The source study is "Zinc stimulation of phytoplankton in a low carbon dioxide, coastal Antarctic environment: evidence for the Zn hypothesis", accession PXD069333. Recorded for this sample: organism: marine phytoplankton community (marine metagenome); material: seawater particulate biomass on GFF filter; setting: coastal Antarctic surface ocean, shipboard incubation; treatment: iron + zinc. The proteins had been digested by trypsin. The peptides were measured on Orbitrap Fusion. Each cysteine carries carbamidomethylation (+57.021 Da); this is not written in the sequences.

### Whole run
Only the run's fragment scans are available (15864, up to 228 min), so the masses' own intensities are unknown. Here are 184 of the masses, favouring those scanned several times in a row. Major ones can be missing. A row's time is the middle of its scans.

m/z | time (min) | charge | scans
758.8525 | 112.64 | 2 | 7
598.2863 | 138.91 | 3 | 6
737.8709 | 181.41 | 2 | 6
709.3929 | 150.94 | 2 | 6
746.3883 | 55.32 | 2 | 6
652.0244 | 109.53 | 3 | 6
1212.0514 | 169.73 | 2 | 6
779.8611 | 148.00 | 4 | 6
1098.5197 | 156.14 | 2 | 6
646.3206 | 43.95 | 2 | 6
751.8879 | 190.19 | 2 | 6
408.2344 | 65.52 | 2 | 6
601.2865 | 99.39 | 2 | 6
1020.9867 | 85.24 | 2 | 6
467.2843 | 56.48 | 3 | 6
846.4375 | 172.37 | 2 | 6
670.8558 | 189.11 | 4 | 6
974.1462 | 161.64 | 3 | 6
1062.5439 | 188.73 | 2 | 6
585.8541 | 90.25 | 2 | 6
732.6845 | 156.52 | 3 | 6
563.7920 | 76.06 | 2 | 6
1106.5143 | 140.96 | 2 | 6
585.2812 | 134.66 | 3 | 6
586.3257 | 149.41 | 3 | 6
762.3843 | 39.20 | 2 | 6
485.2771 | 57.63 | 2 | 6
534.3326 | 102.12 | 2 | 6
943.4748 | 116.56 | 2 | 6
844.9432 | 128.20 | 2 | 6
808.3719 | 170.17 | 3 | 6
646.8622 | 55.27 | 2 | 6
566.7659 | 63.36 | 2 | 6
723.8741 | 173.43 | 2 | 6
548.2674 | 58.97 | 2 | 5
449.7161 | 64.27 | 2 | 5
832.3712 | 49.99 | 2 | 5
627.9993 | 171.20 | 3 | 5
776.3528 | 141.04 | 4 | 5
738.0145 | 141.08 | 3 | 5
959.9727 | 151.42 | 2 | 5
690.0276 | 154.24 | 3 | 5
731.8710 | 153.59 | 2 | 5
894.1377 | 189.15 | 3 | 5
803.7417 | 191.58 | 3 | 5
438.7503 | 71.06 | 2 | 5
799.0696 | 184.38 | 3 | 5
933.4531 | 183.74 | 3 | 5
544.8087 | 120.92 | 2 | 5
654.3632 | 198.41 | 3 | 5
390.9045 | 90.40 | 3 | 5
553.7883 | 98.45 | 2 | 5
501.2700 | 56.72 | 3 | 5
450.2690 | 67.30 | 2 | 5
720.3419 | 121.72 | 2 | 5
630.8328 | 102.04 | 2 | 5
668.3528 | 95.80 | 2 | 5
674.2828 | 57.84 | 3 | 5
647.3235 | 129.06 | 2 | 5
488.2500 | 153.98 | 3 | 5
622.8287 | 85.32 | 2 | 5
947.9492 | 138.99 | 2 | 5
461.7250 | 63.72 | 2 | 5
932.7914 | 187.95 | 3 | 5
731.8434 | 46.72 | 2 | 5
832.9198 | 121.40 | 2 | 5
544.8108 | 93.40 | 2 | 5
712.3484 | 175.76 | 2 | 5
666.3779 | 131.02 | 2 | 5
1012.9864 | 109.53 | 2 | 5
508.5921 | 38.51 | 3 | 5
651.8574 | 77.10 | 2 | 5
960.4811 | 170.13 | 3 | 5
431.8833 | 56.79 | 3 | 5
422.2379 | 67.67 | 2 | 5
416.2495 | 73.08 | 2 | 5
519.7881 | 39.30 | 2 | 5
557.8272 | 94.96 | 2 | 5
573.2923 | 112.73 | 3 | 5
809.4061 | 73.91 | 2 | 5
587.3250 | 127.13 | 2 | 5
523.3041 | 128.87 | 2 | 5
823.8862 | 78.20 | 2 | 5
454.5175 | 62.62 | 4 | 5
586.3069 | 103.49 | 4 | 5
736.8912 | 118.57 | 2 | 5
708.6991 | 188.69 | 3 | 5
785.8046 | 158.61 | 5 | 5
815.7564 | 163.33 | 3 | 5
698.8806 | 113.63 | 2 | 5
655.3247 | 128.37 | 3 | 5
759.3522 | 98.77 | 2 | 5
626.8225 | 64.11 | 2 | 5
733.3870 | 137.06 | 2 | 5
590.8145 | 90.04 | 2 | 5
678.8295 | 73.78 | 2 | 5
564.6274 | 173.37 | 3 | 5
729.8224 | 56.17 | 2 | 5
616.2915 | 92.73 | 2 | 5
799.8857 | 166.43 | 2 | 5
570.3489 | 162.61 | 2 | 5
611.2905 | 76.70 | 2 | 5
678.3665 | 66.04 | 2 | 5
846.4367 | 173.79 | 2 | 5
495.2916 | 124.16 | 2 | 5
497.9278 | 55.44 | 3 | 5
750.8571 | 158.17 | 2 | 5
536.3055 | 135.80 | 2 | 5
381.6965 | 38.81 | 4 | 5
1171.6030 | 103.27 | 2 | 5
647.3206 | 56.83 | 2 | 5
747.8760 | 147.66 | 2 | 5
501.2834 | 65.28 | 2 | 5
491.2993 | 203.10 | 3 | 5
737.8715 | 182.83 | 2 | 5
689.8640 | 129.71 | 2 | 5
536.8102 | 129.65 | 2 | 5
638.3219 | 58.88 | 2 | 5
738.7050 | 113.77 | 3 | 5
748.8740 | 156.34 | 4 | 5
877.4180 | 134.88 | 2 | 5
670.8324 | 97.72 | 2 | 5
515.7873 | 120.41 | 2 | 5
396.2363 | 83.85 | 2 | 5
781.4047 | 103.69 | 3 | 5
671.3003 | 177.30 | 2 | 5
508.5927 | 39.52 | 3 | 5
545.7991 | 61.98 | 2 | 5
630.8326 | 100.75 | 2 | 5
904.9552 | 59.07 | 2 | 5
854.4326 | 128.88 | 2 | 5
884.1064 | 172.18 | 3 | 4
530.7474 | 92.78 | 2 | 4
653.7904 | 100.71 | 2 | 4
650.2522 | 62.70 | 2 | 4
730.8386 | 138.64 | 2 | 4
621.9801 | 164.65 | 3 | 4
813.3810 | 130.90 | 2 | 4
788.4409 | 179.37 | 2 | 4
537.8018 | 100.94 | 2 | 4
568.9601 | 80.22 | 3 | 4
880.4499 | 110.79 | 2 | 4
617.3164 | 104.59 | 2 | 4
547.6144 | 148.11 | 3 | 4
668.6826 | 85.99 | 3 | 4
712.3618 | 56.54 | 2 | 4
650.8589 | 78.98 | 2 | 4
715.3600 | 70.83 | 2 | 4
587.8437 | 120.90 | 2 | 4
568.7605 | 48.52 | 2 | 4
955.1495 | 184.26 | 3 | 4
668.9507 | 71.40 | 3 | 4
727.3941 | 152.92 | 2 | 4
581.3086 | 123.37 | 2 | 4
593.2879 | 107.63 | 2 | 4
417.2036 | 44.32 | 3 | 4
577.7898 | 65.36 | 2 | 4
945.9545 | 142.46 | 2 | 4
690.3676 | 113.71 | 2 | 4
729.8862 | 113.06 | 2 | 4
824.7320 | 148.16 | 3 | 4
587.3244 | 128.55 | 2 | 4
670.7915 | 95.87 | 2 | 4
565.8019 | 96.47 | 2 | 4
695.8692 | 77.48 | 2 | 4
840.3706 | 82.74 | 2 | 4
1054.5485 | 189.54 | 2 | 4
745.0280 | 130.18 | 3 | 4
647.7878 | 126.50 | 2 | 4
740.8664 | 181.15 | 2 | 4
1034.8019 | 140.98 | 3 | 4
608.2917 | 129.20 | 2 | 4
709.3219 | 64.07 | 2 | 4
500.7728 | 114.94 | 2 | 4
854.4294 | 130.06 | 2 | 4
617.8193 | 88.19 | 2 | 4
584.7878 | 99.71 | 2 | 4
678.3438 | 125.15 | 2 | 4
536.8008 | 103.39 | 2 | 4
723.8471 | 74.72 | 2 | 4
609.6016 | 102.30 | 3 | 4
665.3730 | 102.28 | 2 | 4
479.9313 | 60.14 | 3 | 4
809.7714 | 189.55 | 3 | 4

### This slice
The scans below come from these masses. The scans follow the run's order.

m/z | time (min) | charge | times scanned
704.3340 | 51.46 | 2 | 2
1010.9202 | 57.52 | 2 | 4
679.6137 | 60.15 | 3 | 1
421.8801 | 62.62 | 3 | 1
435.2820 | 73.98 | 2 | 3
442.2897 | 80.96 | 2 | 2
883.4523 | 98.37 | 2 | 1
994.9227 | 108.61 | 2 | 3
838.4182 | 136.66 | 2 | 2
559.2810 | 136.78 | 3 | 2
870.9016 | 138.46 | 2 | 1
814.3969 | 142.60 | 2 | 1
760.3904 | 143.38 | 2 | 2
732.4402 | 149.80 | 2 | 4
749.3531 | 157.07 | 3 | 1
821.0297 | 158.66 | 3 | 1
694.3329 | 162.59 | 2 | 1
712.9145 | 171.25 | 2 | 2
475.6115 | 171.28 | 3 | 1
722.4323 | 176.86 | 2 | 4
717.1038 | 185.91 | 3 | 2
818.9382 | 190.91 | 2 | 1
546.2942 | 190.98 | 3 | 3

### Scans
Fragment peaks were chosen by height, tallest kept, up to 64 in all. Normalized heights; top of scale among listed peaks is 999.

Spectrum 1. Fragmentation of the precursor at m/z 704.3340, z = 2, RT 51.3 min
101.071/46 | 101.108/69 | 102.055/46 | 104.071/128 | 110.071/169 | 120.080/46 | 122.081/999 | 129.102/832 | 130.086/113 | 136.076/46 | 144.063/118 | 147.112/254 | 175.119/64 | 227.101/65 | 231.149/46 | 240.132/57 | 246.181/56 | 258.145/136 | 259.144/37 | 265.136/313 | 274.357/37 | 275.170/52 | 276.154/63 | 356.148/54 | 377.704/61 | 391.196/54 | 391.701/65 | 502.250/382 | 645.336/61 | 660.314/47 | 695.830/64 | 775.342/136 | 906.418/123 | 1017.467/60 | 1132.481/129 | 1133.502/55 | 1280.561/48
Annotated peaks: 101.108 -> a1; 102.055 -> imm. E; 120.080 -> imm. F; 129.102 -> y1-18; 130.086 -> y1-17; 147.112 -> y1; 258.145 -> y2-18; 259.144 -> b2-17; 276.154 -> y2; 391.196 -> b3; 502.250 -> y4; 660.314 -> y6; 775.342 -> y7; 906.418 -> b8; 1017.467 -> y9; 1132.481 -> y10
Possible sequences:
- KFDEIDSAPEEK (prob. 99%)

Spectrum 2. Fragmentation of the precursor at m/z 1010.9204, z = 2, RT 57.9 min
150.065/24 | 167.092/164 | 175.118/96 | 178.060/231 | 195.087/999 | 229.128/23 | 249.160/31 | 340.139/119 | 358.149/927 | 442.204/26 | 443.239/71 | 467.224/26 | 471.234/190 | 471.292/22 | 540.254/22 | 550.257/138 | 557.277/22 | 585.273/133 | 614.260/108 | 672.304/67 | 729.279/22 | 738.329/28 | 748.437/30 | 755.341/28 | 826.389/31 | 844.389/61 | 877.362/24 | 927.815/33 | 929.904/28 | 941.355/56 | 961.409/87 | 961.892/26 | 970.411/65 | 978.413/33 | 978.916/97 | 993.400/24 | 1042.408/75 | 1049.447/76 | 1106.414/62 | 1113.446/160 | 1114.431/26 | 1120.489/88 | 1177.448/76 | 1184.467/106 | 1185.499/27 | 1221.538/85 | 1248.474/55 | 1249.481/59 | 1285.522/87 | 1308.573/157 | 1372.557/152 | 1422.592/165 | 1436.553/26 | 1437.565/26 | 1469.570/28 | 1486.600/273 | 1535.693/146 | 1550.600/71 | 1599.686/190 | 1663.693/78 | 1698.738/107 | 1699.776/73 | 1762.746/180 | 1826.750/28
Annotated peaks: 167.092 -> a2; 175.118 -> y1; 195.087 -> b2; 340.139 -> b3-18; 358.149 -> b3; 443.239 -> a4; 467.224 -> y3; 471.234 -> b4; 550.257 -> y4-64; 557.277 -> a5; 585.273 -> b5; 614.260 -> y4; 672.304 -> b6; 729.279 -> y5; 755.341 -> b7-18; 826.389 -> b8-18; 844.389 -> b8; 978.916 -> precursor-64^2; 1042.408 -> y8-64; 1106.414 -> y8; 1113.446 -> y9-64; 1177.448 -> y9; 1248.474 -> y10; 1249.481 -> y10+i; 1285.522 -> y11-64; 1372.557 -> y12-64; 1436.553 -> y12; 1437.565 -> y12+i; 1486.600 -> y13-64; 1550.600 -> y13; 1599.686 -> y14-64; 1663.693 -> y14; 1762.746 -> y15-64; 1826.750 -> y15
Possible sequences:
- GHYLNSTAATM[+15.9949]EDM[+15.9949]YER (prob. 99%)

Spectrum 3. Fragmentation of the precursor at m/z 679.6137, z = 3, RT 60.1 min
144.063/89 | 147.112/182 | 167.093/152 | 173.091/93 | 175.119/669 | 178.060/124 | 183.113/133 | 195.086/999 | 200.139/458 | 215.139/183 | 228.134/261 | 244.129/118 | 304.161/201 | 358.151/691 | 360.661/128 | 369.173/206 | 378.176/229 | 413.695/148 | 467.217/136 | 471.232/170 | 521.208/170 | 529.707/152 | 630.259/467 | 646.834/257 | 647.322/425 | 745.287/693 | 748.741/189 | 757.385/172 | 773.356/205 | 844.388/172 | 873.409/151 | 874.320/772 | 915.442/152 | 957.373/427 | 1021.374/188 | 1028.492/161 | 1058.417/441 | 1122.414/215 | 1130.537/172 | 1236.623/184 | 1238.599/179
Compared with scan 2, the neutral mass is about 15.99 Da heavier. Recurring here: scan 2's b2, b3, b4, b8, y1 and y3. Moved by the same mass: that scan's y4 to 630.259, y5 to 745.287, y8 to 1122.414.
Annotated peaks: 167.093 -> a2; 173.091 -> internal TA; 175.119 -> y1; 195.086 -> b2; 200.139 -> internal LN-28; 228.134 -> internal LN; 244.129 -> internal TAA; 304.161 -> y2; 358.151 -> b3; 378.176 -> b7-18^2; 413.695 -> b8-18^2; 467.217 -> y3; 471.232 -> b4; 630.259 -> y4; 745.287 -> y5; 773.356 -> b7; 844.388 -> b8; 874.320 -> y6; 915.442 -> b9; 1021.374 -> y7; 1122.414 -> y8
Possible sequences:
- GHYLNSTAATM[+15.9949]EDM[+31.9898]YER (prob. 90%)

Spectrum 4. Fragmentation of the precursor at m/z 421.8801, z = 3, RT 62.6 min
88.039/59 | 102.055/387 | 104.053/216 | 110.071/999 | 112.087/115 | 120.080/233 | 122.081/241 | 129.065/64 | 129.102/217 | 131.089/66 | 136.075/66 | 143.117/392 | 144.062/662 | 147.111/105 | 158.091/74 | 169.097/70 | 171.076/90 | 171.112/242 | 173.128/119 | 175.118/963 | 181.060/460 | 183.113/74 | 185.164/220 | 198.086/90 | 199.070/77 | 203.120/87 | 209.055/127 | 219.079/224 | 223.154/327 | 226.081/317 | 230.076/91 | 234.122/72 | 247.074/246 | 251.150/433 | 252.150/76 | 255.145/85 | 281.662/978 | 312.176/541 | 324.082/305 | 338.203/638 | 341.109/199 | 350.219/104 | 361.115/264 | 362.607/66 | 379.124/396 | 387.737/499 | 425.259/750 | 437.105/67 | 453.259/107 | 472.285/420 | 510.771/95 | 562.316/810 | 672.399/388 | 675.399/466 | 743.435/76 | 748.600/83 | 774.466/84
Annotated peaks: 88.039 -> imm. D; 102.055 -> a1; 104.053 -> imm. M; 110.071 -> imm. H; 112.087 -> imm. R-17; 158.091 -> y1-17; 175.118 -> y1; 219.079 -> internal DM-28; 223.154 -> internal LH-28; 226.081 -> b2-18; 230.076 -> internal ND; 247.074 -> internal DM; 251.150 -> internal LH; 281.662 -> y4^2; 312.176 -> y2; 338.203 -> y5^2; 341.109 -> b3-18; 350.219 -> internal VLH; 361.115 -> internal NDM; 387.737 -> y6^2; 425.259 -> y3; 453.259 -> y7^2; 510.771 -> y8^2; 562.316 -> y4; 675.399 -> y5; 774.466 -> y6
Possible sequences:
- ENDMVLHLHR (prob. 75%)

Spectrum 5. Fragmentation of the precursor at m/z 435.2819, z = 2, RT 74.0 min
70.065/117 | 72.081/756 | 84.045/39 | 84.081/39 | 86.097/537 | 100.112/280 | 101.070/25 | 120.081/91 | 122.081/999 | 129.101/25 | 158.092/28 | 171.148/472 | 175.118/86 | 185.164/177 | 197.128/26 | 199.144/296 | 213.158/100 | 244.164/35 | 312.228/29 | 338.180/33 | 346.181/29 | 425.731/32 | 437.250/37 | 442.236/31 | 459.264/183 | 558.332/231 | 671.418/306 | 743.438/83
Annotated peaks: 72.081 -> imm. V; 86.097 -> imm. L/I; 158.092 -> y1-17; 171.148 -> a2; 175.118 -> y1; 185.164 -> internal VI-28; 199.144 -> b2; 213.158 -> internal VI; 312.228 -> b3; 346.181 -> y3; 442.236 -> y4-17; 459.264 -> y4; 558.332 -> y5; 671.418 -> y6
Possible sequences:
- VVIVLNGR (prob. 95%)

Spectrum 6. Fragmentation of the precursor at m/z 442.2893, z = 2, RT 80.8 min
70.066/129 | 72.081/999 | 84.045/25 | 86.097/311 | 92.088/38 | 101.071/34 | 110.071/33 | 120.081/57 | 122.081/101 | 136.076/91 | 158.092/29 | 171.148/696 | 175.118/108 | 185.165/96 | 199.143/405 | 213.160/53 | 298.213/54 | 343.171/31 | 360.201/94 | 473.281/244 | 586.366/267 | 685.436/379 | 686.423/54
Annotated peaks: none
Possible sequences: unidentified

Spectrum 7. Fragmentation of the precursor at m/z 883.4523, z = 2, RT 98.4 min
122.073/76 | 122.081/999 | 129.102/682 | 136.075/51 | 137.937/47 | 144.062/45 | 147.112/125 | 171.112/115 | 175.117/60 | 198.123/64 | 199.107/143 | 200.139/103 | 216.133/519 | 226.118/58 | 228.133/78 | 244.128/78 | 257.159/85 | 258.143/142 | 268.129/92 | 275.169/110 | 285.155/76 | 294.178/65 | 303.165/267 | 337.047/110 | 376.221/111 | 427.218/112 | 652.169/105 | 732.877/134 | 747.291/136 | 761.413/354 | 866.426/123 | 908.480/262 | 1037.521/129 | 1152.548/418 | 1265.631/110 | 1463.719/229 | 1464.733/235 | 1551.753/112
Annotated peaks: 129.102 -> y1-18; 147.112 -> y1; 198.123 -> b2-18; 199.107 -> b2-17; 200.139 -> internal NL-28; 216.133 -> b2; 228.133 -> internal NL; 257.159 -> y2-18; 258.143 -> y2-17; 275.169 -> y2; 285.155 -> b3-18; 303.165 -> b3; 376.221 -> y3; 427.218 -> internal PTLD; 761.413 -> y7; 908.480 -> y8; 1037.521 -> y9; 1152.548 -> y10; 1265.631 -> y11; 1463.719 -> y13; 1464.733 -> y13+i
Possible sequences:
- SKSPTLDEFGTNLTQK (prob. 99%)

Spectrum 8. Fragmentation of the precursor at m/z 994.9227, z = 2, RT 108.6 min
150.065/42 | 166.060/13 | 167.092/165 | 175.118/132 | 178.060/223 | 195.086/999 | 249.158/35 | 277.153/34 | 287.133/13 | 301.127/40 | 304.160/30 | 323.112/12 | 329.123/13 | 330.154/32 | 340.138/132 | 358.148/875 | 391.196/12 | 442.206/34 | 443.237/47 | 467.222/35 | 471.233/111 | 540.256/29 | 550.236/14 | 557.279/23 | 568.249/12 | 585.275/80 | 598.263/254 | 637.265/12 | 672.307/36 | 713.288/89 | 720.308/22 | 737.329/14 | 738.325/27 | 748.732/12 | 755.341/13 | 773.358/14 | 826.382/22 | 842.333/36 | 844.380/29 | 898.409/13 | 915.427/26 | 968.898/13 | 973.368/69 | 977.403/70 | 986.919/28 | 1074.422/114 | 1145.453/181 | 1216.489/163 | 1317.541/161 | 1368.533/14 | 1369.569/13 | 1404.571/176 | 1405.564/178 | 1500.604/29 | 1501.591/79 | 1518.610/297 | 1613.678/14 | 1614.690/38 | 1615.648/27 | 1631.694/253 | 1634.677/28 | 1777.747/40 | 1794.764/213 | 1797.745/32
Relative to scan 2, this peptide measures about 32.00 Da lighter. The peaks in common include that scan's b2, b3, b4, b5, b6, y1 and y3. Shifted by that mass: scan 2's y8 to 1074.422, y9 to 1145.453, y10 to 1216.489, y12 to 1404.571, y13 to 1518.610.
Annotated peaks: 167.092 -> a2; 175.118 -> y1; 195.086 -> b2; 249.158 -> internal YL-28; 277.153 -> internal YL; 287.133 -> y2-17; 301.127 -> internal HY; 304.160 -> y2; 330.154 -> a3; 340.138 -> b3-18; 358.148 -> b3; 391.196 -> internal YLN; 443.237 -> a4; 467.222 -> y3; 471.233 -> b4; 557.279 -> a5; 568.249 -> b5-17; 585.275 -> b5; 598.263 -> y4; 672.307 -> b6; 713.288 -> y5; 755.341 -> b7-18; 773.358 -> b7; 826.382 -> b8-18; 842.333 -> y6; 915.427 -> b9; 973.368 -> y7; 1074.422 -> y8; 1145.453 -> y9; 1216.489 -> y10; 1317.541 -> y11; 1404.571 -> y12; 1405.564 -> y12+i; 1500.604 -> y13-18; 1501.591 -> y13-17; 1518.610 -> y13; 1613.678 -> y14-18; 1631.694 -> y14; 1794.764 -> y15
Possible sequences:
- GHYLNSTAATMEDMYER (prob. 99%)

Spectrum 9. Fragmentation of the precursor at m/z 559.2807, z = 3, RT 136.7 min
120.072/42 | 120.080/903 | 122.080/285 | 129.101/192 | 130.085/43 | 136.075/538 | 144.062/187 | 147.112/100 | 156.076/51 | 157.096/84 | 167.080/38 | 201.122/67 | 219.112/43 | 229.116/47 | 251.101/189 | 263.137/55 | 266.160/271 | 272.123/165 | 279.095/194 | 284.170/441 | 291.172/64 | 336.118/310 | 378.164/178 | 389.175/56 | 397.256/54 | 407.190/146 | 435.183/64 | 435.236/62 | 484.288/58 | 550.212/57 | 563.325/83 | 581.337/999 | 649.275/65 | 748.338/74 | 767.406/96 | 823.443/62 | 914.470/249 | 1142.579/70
Annotated peaks: 120.080 -> imm. F; 129.101 -> a2; 130.085 -> y1-17; 136.075 -> imm. Y; 147.112 -> y1; 157.096 -> b2; 201.122 -> internal SI; 219.112 -> internal FA; 229.116 -> internal DI; 251.101 -> internal DY-28; 263.137 -> internal YV; 266.160 -> y2-18; 272.123 -> b3; 279.095 -> internal DY; 284.170 -> y2; 291.172 -> y5^2; 336.118 -> internal GDY; 378.164 -> internal DYV; 397.256 -> y3; 407.190 -> a4; 435.183 -> b4; 435.236 -> internal PSIH; 484.288 -> y4; 563.325 -> y5-18; 581.337 -> y5; 649.275 -> b6; 767.406 -> y7; 914.470 -> y8; 1142.579 -> y10
Possible sequences:
- VGDYVDIFAN[+0.9840]PSIHK (prob. 98%)

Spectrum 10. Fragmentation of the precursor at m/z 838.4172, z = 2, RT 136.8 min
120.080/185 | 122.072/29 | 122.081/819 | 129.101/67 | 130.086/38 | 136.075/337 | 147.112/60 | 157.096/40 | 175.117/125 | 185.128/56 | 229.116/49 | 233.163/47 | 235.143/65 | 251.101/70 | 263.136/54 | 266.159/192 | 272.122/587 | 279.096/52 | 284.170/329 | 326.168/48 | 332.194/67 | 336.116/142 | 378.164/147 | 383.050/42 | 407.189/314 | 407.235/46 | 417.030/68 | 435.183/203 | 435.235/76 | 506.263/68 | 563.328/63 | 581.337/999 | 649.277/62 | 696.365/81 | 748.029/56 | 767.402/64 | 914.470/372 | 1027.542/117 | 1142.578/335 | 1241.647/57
The same neutral mass as scan 9, in a different charge state and at about the same time. Shared peaks include that scan's b4, b6, y1, y2, y5, y7, y8 and y10.
Annotated peaks: 120.080 -> imm. F; 129.101 -> a2; 130.086 -> y1-17; 136.075 -> imm. Y; 147.112 -> y1; 157.096 -> b2; 229.116 -> internal DI; 235.143 -> internal YV-28; 251.101 -> internal DY-28; 263.136 -> internal YV; 266.159 -> y2-18; 272.122 -> b3; 279.096 -> internal DY; 284.170 -> y2; 332.194 -> internal IFA; 336.116 -> internal GDY; 378.164 -> internal DYV; 407.189 -> a4; 435.183 -> b4; 435.235 -> internal PSIH; 563.328 -> y5-18; 581.337 -> y5; 649.277 -> b6; 696.365 -> y6; 767.402 -> y7; 914.470 -> y8; 1027.542 -> y9; 1142.578 -> y10; 1241.647 -> y11
Possible sequences:
- VGDYVDIFAN[+0.9840]PSIHK (prob. 99%)

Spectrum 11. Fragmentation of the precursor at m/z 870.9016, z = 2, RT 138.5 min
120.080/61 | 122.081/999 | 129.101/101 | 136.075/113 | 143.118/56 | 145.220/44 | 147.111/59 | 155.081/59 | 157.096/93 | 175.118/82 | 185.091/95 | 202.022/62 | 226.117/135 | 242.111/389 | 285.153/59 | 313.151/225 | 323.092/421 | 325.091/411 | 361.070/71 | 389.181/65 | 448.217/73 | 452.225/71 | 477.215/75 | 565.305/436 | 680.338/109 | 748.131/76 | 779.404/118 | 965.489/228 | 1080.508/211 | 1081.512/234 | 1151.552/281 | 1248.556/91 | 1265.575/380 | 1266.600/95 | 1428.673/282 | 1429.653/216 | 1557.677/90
Annotated peaks: 136.075 -> imm. Y; 155.081 -> internal PG; 157.096 -> a2; 175.118 -> y1; 185.091 -> b2; 226.117 -> internal PGA; 242.111 -> b3; 285.153 -> a4; 313.151 -> b4; 389.181 -> internal PGAY; 452.225 -> y3; 565.305 -> y4; 680.338 -> y5; 779.404 -> y6; 965.489 -> y7; 1080.508 -> y8; 1081.512 -> y8+i; 1151.552 -> y9; 1248.556 -> y10-17; 1265.575 -> y10; 1428.673 -> y11
Possible sequences:
- SPGAYNADWVDLYNR (prob. 99%)

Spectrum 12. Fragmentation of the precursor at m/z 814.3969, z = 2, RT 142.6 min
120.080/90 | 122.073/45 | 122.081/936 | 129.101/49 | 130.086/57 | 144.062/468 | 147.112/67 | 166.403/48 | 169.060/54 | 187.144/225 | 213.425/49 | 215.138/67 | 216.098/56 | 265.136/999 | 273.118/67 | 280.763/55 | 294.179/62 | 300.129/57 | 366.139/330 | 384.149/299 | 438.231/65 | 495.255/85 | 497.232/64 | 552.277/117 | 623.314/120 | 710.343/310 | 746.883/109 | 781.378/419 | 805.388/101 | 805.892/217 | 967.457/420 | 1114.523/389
Annotated peaks: 120.080 -> imm. F; 129.101 -> y1-18; 130.086 -> y1-17; 147.112 -> y1; 169.060 -> b2-17; 187.144 -> internal TL-28; 215.138 -> internal TL; 216.098 -> internal NT; 273.118 -> internal GNT; 294.179 -> y2; 300.129 -> b3; 384.149 -> b4-17; 438.231 -> y4; 495.255 -> y5; 497.232 -> b5-17; 552.277 -> y6; 623.314 -> y7; 710.343 -> y8; 781.378 -> y9; 805.388 -> precursor-18^2; 967.457 -> y10; 1114.523 -> y11
Possible sequences:
- QGNTLFWASAGGSGFK (prob. 99%)

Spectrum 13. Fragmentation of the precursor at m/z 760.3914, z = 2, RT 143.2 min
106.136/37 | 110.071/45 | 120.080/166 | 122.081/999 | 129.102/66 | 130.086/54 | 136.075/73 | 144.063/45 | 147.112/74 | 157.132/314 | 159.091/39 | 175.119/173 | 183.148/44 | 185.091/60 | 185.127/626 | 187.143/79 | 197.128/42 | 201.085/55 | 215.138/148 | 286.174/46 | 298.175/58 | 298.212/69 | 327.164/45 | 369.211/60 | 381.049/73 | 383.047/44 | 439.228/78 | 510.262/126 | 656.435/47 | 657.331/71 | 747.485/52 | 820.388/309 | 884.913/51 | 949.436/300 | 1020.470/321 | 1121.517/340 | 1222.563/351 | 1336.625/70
Annotated peaks: 120.080 -> imm. F; 136.075 -> imm. Y; 157.132 -> a2; 175.119 -> y1; 185.127 -> b2; 187.143 -> internal LT-28; 197.128 -> internal LT-18; 201.085 -> internal AE; 215.138 -> internal LT; 286.174 -> internal ALT; 298.212 -> b3; 439.228 -> y3; 510.262 -> y4; 657.331 -> y5; 820.388 -> y6; 949.436 -> y7; 1020.470 -> y8; 1121.517 -> y9; 1222.563 -> y10
Possible sequences:
- LALTTAEYFAYTR (prob. 99%)

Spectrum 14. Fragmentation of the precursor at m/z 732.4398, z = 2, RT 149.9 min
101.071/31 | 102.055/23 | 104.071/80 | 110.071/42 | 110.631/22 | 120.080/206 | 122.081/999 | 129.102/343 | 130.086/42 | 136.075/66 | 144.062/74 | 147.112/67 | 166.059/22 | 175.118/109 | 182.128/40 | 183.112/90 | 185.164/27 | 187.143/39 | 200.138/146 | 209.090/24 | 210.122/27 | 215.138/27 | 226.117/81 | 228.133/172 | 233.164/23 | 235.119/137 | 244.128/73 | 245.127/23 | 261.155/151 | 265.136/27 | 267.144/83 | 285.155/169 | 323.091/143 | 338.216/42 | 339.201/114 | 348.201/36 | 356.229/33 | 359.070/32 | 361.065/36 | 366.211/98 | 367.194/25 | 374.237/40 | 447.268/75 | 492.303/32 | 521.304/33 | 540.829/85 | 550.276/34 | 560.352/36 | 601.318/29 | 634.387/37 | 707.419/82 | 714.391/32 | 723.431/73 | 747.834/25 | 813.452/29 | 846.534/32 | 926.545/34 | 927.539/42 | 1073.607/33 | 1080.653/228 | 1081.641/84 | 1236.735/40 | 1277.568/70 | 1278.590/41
Annotated peaks: 101.071 -> a1; 110.071 -> imm. H; 120.080 -> imm. F; 129.102 -> y1-18; 130.086 -> y1-17; 147.112 -> y1; 200.138 -> a2; 210.122 -> b2-18; 228.133 -> b2; 244.128 -> y2-17; 261.155 -> y2; 267.144 -> b3-18; 285.155 -> b3; 348.201 -> internal PHL; 356.229 -> y3-18; 366.211 -> b7^2; 367.194 -> b4-17; 374.237 -> y3; 447.268 -> internal VPHL; 492.303 -> y8^2; 521.304 -> y4; 540.829 -> y9^2; 560.352 -> internal PHLVI; 634.387 -> y5; 707.419 -> internal PHLVIF; 714.391 -> b7-17; 723.431 -> precursor-18^2; 813.452 -> b8-17; 846.534 -> y7; 926.545 -> b9-17; 1073.607 -> b10-17; 1080.653 -> y9; 1236.735 -> y11
Possible sequences:
- QVGVPHLVIFLNK (prob. 99%)

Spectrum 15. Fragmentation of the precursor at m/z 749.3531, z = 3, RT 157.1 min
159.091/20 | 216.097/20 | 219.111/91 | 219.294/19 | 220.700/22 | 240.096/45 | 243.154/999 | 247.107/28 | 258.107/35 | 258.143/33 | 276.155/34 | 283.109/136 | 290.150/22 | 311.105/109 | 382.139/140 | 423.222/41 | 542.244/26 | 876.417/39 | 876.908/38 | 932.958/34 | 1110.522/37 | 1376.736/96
Annotated peaks: 247.107 -> b2-64; 258.143 -> y2-18; 276.155 -> y2; 283.109 -> a2; 290.150 -> internal AFA; 311.105 -> b2; 382.139 -> b3; 423.222 -> y3; 876.417 -> y16^2; 932.958 -> y17^2; 1110.522 -> y10
Possible sequences:
- M[+15.9949]YALSQAFAHGESVDSIFEK (prob. 90%)

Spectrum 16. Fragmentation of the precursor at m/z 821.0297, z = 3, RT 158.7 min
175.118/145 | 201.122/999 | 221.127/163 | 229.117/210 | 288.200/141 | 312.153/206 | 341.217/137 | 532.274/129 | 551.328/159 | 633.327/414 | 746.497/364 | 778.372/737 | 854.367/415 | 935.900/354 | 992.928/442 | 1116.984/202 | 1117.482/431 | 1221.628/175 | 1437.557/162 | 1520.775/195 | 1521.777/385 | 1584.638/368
Annotated peaks: 175.118 -> y1; 201.122 -> a2; 229.117 -> b2; 312.153 -> b3-18; 778.372 -> y7; 854.367 -> y16^2; 935.900 -> y17^2; 992.928 -> y18^2; 1116.984 -> y20^2; 1117.482 -> y20^2+i; 1437.557 -> b13; 1584.638 -> b14
Possible sequences:
- DITFNYASTDTADFVETATSNR and a sodium ion in place of a proton (+21.982 Da), position not fixed by the fragments (prob. 40%)

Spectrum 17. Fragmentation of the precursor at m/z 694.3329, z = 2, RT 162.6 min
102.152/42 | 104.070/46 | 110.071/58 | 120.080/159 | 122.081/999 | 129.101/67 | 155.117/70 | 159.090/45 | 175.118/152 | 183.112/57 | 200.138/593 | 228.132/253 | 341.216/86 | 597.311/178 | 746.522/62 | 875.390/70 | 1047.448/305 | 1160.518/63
Annotated peaks: 120.080 -> imm. F; 175.118 -> y1; 200.138 -> a2; 228.132 -> b2; 341.216 -> b3; 597.311 -> y5; 875.390 -> y7; 1047.448 -> y9; 1160.518 -> y10
Possible sequences:
- NLIGDYDGAFFR (prob. 90%)

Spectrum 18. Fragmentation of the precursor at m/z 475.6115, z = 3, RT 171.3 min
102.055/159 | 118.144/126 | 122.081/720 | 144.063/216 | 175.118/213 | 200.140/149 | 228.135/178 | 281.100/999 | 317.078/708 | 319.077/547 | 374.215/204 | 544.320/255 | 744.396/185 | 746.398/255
Annotated peaks: 102.055 -> imm. E; 175.118 -> y1; 200.140 -> a2; 228.135 -> b2; 374.215 -> y3; 544.320 -> y5; 744.396 -> y7
Possible sequences:
- NLGVALLEAGLAQR (prob. 90%)

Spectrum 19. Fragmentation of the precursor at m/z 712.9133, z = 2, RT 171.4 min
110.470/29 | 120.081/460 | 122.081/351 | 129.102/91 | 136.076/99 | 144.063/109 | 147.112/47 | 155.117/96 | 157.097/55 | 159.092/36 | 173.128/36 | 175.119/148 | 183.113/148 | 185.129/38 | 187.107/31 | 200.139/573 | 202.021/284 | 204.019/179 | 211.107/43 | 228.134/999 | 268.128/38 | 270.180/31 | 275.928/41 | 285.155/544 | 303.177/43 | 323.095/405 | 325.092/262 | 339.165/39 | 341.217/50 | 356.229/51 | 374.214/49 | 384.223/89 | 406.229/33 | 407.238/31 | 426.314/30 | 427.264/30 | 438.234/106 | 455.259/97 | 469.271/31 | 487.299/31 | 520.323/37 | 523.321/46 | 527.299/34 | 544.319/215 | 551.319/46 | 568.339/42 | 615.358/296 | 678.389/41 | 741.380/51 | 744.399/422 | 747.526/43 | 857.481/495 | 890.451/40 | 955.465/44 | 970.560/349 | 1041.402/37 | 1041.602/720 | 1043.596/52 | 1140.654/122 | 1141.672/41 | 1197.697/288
Same neutral mass as scan 18, in a different charge state and at about the same time. Recurring here: scan 18's b2, y1, y3, y5 and y7.
Annotated peaks: 129.102 -> internal GV-28; 157.097 -> internal GV; 175.119 -> y1; 185.129 -> internal AL; 200.139 -> a2; 211.107 -> b2-17; 228.134 -> b2; 268.128 -> b3-17; 270.180 -> internal LGV; 285.155 -> b3; 303.177 -> y2; 341.217 -> internal LGVA; 356.229 -> a4; 374.214 -> y3; 384.223 -> b4; 427.264 -> a5; 438.234 -> b5-17; 455.259 -> b5; 487.299 -> y4; 544.319 -> y5; 551.319 -> b6-17; 568.339 -> b6; 615.358 -> y6; 744.399 -> y7; 857.481 -> y8; 970.560 -> y9; 1041.602 -> y10; 1197.697 -> y12
Possible sequences:
- NLGVALLEAGLAQR (prob. 99%)

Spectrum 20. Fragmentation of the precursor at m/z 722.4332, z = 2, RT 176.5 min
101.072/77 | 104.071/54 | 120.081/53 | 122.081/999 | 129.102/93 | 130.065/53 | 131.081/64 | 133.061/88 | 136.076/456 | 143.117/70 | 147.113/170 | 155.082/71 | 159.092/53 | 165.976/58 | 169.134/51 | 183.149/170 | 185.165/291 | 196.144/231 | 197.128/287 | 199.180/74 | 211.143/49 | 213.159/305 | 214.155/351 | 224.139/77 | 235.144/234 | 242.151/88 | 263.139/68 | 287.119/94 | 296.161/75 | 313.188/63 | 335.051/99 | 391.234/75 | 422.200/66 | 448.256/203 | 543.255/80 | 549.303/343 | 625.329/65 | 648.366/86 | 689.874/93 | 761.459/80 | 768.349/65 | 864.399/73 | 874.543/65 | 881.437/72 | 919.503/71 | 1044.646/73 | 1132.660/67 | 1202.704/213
Annotated peaks: 101.072 -> a1; 120.081 -> imm. F; 129.102 -> y1-18; 147.113 -> y1; 214.155 -> a2; 224.139 -> b2-18; 242.151 -> b2; 296.161 -> b3-17; 313.188 -> b3; 391.234 -> y3; 448.256 -> y4; 549.303 -> y5; 648.366 -> y6; 761.459 -> y7; 874.543 -> y8; 1044.646 -> y10; 1132.660 -> b12-18; 1202.704 -> y12
Possible sequences:
- QLASGLLLVTGPFK (prob. 99%)

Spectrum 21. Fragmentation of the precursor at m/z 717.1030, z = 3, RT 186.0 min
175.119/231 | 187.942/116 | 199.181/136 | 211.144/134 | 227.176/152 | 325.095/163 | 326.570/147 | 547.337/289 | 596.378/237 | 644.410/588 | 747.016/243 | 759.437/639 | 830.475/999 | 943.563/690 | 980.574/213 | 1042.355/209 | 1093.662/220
Annotated peaks: 175.119 -> y1; 199.181 -> internal LI-28; 211.144 -> b2; 227.176 -> internal LI; 547.337 -> b11^2; 644.410 -> y6; 759.437 -> y7; 830.475 -> y8; 943.563 -> y9; 980.574 -> b10; 1093.662 -> b11
Possible sequences:
- LPTSVKPGSLILIADGSLVLR (prob. 90%)

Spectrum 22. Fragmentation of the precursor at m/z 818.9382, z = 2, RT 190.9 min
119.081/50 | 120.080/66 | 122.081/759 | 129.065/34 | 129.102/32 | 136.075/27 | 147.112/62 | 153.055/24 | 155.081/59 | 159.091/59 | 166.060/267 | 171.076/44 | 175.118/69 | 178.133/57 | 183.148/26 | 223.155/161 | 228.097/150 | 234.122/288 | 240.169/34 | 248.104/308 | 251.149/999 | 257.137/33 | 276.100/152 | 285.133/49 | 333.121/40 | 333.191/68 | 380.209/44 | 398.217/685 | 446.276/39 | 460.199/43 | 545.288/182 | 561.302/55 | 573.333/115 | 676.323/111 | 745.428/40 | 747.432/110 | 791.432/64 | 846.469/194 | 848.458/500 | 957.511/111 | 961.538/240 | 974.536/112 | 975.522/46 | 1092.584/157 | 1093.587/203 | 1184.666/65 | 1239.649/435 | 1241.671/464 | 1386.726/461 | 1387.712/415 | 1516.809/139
Annotated peaks: 120.080 -> imm. F; 175.118 -> y1; 223.155 -> a2; 251.149 -> b2; 257.137 -> internal HF-28; 285.133 -> internal HF; 380.209 -> b3-18; 398.217 -> b3; 545.288 -> b4; 573.333 -> y5; 676.323 -> b5; 791.432 -> y7; 848.458 -> y8; 961.538 -> y9; 1092.584 -> y10; 1093.587 -> y10+i; 1239.649 -> y11; 1386.726 -> y12
Possible sequences:
- LHFFMIGFAPLTSR (prob. 99%)

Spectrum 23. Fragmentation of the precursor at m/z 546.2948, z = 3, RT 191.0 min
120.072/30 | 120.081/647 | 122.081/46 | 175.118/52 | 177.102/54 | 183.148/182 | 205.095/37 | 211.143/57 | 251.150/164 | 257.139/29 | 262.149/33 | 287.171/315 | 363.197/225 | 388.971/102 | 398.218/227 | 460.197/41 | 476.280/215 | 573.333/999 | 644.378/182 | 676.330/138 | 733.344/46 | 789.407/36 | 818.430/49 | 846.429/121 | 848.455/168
Same neutral mass as scan 22, in a different charge state and at about the same time. Shared peaks include that scan's b2, b3, b5, y1, y5 and y8.
Annotated peaks: 120.081 -> imm. F; 175.118 -> y1; 177.102 -> internal GF-28; 183.148 -> internal PL-28; 205.095 -> internal GF; 211.143 -> internal PL; 251.150 -> b2; 262.149 -> y2; 287.171 -> y5^2; 363.197 -> y3; 398.218 -> b3; 476.280 -> y4; 573.333 -> y5; 676.330 -> b5; 789.407 -> b6; 818.430 -> a7; 846.429 -> b7; 848.455 -> y8
Possible sequences:
- LHFFMIGFAPLTSR (prob. 99%)

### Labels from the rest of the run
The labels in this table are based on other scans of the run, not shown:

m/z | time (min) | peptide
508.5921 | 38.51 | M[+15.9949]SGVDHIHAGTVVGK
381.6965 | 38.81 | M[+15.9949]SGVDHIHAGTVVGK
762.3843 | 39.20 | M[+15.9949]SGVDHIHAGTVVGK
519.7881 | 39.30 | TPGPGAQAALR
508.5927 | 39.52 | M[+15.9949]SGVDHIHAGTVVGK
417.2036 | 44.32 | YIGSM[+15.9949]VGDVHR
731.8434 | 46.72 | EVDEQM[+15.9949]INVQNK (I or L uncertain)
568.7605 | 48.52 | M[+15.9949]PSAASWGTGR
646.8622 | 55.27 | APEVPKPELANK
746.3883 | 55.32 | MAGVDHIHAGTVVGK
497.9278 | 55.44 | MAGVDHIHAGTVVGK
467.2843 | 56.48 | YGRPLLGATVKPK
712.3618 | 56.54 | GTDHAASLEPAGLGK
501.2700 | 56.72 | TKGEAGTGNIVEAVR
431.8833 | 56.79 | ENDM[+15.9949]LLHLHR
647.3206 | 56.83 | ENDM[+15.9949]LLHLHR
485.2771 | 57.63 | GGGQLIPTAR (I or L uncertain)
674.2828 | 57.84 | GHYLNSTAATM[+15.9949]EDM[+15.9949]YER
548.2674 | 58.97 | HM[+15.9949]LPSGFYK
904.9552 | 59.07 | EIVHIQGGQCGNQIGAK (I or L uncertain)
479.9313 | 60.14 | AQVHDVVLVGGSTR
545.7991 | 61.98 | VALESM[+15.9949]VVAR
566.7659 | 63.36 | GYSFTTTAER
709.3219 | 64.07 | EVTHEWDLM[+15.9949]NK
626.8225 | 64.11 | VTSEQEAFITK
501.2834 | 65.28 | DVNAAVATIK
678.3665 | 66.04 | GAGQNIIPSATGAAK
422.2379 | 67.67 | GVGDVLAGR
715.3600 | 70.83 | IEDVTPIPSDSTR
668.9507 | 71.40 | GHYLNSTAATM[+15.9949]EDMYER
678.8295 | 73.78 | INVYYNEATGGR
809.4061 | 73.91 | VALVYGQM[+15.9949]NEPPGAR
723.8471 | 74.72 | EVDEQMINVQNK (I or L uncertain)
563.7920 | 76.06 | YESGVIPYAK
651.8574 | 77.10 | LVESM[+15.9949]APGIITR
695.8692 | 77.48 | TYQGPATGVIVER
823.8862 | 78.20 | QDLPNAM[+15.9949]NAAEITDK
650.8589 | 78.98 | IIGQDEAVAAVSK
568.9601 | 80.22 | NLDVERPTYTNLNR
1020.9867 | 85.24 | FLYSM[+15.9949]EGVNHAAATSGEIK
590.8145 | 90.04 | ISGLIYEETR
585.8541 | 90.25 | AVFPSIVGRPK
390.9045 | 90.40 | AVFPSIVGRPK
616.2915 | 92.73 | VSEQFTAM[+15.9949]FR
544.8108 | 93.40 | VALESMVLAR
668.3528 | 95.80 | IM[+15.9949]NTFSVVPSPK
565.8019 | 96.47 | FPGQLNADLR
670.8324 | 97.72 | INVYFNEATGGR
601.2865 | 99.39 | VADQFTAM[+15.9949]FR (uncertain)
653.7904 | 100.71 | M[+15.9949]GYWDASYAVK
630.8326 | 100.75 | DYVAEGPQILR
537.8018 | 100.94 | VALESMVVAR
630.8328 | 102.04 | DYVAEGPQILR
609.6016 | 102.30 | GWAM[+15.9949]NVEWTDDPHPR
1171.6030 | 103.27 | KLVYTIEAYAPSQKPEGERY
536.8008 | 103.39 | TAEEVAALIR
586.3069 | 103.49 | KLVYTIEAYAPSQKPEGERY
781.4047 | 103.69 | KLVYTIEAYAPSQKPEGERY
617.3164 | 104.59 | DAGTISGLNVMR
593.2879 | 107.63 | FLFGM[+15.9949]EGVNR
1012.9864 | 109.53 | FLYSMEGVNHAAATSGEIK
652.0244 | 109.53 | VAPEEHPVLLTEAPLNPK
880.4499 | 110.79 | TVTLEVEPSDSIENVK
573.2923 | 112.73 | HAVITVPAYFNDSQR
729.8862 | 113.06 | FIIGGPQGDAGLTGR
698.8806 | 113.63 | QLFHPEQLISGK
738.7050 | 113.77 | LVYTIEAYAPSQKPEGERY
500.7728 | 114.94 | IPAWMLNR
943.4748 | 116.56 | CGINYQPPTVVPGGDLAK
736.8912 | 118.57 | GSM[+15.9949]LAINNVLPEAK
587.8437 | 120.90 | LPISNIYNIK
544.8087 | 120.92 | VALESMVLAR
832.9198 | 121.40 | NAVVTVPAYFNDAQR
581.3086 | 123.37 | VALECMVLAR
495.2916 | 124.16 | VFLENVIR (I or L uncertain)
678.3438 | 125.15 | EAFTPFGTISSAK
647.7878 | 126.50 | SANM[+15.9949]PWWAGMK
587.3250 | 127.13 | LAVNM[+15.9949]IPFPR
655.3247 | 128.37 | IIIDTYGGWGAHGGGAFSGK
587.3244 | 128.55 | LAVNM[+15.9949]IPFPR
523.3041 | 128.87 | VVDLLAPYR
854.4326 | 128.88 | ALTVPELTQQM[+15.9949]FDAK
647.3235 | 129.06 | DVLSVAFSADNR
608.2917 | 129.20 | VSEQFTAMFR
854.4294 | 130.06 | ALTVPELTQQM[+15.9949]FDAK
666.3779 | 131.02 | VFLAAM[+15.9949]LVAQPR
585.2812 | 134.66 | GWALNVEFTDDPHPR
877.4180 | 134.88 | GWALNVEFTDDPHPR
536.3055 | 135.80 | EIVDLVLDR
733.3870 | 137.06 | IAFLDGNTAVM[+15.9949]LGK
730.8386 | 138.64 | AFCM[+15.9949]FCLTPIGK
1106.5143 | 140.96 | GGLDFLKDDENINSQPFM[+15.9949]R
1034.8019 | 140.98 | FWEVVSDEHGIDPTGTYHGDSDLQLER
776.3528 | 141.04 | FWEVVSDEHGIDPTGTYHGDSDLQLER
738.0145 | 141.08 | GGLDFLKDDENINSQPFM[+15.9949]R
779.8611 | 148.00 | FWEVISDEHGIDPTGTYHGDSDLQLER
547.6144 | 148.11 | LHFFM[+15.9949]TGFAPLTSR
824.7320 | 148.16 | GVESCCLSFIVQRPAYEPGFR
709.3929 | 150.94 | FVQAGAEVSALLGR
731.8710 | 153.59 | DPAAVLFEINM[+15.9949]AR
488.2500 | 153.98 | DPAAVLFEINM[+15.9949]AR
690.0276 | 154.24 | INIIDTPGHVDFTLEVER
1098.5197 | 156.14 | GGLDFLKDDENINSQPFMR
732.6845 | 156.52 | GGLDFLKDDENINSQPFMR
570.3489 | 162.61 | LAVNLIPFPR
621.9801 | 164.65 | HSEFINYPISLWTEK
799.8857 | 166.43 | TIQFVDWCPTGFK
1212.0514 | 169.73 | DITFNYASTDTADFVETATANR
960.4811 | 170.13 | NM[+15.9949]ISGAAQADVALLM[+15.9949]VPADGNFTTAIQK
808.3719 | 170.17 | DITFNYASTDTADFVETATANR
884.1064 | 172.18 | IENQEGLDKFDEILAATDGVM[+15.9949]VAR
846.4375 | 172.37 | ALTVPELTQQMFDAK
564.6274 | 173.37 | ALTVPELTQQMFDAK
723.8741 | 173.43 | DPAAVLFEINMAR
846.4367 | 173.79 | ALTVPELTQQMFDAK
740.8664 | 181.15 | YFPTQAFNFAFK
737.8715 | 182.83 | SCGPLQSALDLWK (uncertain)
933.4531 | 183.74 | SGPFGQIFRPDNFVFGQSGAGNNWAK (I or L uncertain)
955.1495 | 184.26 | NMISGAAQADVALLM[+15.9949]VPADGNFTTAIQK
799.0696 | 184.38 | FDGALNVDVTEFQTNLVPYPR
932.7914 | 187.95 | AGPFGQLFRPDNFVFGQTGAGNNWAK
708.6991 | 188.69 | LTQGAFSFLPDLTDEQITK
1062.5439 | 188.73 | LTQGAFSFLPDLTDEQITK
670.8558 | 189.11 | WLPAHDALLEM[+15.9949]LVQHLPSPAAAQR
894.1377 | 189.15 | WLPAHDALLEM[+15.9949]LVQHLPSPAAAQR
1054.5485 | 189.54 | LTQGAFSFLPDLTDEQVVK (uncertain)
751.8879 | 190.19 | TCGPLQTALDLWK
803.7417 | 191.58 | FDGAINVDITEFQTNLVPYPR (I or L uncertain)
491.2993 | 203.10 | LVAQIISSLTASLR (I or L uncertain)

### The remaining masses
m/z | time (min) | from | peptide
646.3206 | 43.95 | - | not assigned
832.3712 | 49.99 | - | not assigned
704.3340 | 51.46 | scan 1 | KFDEIDSAPEEK
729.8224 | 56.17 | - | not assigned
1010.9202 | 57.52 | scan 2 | GHYLNSTAATM[+15.9949]EDM[+15.9949]YER
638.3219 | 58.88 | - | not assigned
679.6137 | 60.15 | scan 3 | GHYLNSTAATM[+15.9949]EDM[+31.9898]YER
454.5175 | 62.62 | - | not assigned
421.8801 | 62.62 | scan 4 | ENDMVLHLHR (uncertain)
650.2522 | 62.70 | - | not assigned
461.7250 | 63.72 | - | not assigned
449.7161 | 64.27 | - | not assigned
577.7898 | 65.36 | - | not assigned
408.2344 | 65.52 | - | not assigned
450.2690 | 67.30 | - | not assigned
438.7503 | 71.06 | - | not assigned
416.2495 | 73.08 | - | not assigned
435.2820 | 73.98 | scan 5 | VVIVLNGR
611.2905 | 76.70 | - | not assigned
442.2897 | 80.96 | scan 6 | not assigned
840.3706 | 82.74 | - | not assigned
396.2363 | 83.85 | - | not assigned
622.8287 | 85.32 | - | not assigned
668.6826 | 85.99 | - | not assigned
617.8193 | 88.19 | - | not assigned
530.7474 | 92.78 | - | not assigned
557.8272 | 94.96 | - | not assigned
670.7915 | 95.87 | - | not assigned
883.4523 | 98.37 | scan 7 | SKSPTLDEFGTNLTQK
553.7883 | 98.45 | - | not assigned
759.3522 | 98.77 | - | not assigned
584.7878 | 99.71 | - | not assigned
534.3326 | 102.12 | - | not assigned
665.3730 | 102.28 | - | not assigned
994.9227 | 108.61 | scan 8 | GHYLNSTAATMEDMYER
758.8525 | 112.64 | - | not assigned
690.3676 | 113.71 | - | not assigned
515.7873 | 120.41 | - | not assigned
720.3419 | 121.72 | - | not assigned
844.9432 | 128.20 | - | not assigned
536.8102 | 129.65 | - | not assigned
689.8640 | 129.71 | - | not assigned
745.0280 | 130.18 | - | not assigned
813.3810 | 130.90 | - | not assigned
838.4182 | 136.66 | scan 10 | VGDYVDIFAN[+0.9840]PSIHK
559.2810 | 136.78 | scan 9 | VGDYVDIFAN[+0.9840]PSIHK
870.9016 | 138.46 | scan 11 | SPGAYNADWVDLYNR
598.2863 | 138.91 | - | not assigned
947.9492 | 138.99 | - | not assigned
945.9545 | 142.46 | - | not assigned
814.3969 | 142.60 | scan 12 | QGNTLFWASAGGSGFK
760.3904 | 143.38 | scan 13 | LALTTAEYFAYTR
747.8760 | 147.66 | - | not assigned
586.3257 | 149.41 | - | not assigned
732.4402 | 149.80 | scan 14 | QVGVPHLVIFLNK
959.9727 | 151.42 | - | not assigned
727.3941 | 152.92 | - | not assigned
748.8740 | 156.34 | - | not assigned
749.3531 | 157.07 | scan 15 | M[+15.9949]YALSQAFAHGESVDSIFEK
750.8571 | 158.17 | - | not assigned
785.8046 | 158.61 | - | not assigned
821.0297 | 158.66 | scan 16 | DITFNYASTDTADFVETATSNR with a sodium ion in place of a proton (+21.982 Da); the site is not settled (only a guess)
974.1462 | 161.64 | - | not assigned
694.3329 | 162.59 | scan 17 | NLIGDYDGAFFR
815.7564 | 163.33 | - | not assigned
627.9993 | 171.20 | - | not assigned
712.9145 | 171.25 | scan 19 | NLGVALLEAGLAQR
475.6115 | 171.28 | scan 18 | NLGVALLEAGLAQR
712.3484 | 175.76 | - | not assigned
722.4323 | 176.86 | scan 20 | QLASGLLLVTGPFK
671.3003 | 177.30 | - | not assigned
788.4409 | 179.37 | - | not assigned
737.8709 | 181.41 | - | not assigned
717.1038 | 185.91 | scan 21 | LPTSVKPGSLILIADGSLVLR
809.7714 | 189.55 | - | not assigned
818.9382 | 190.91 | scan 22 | LHFFMIGFAPLTSR
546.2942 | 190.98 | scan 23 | LHFFMIGFAPLTSR
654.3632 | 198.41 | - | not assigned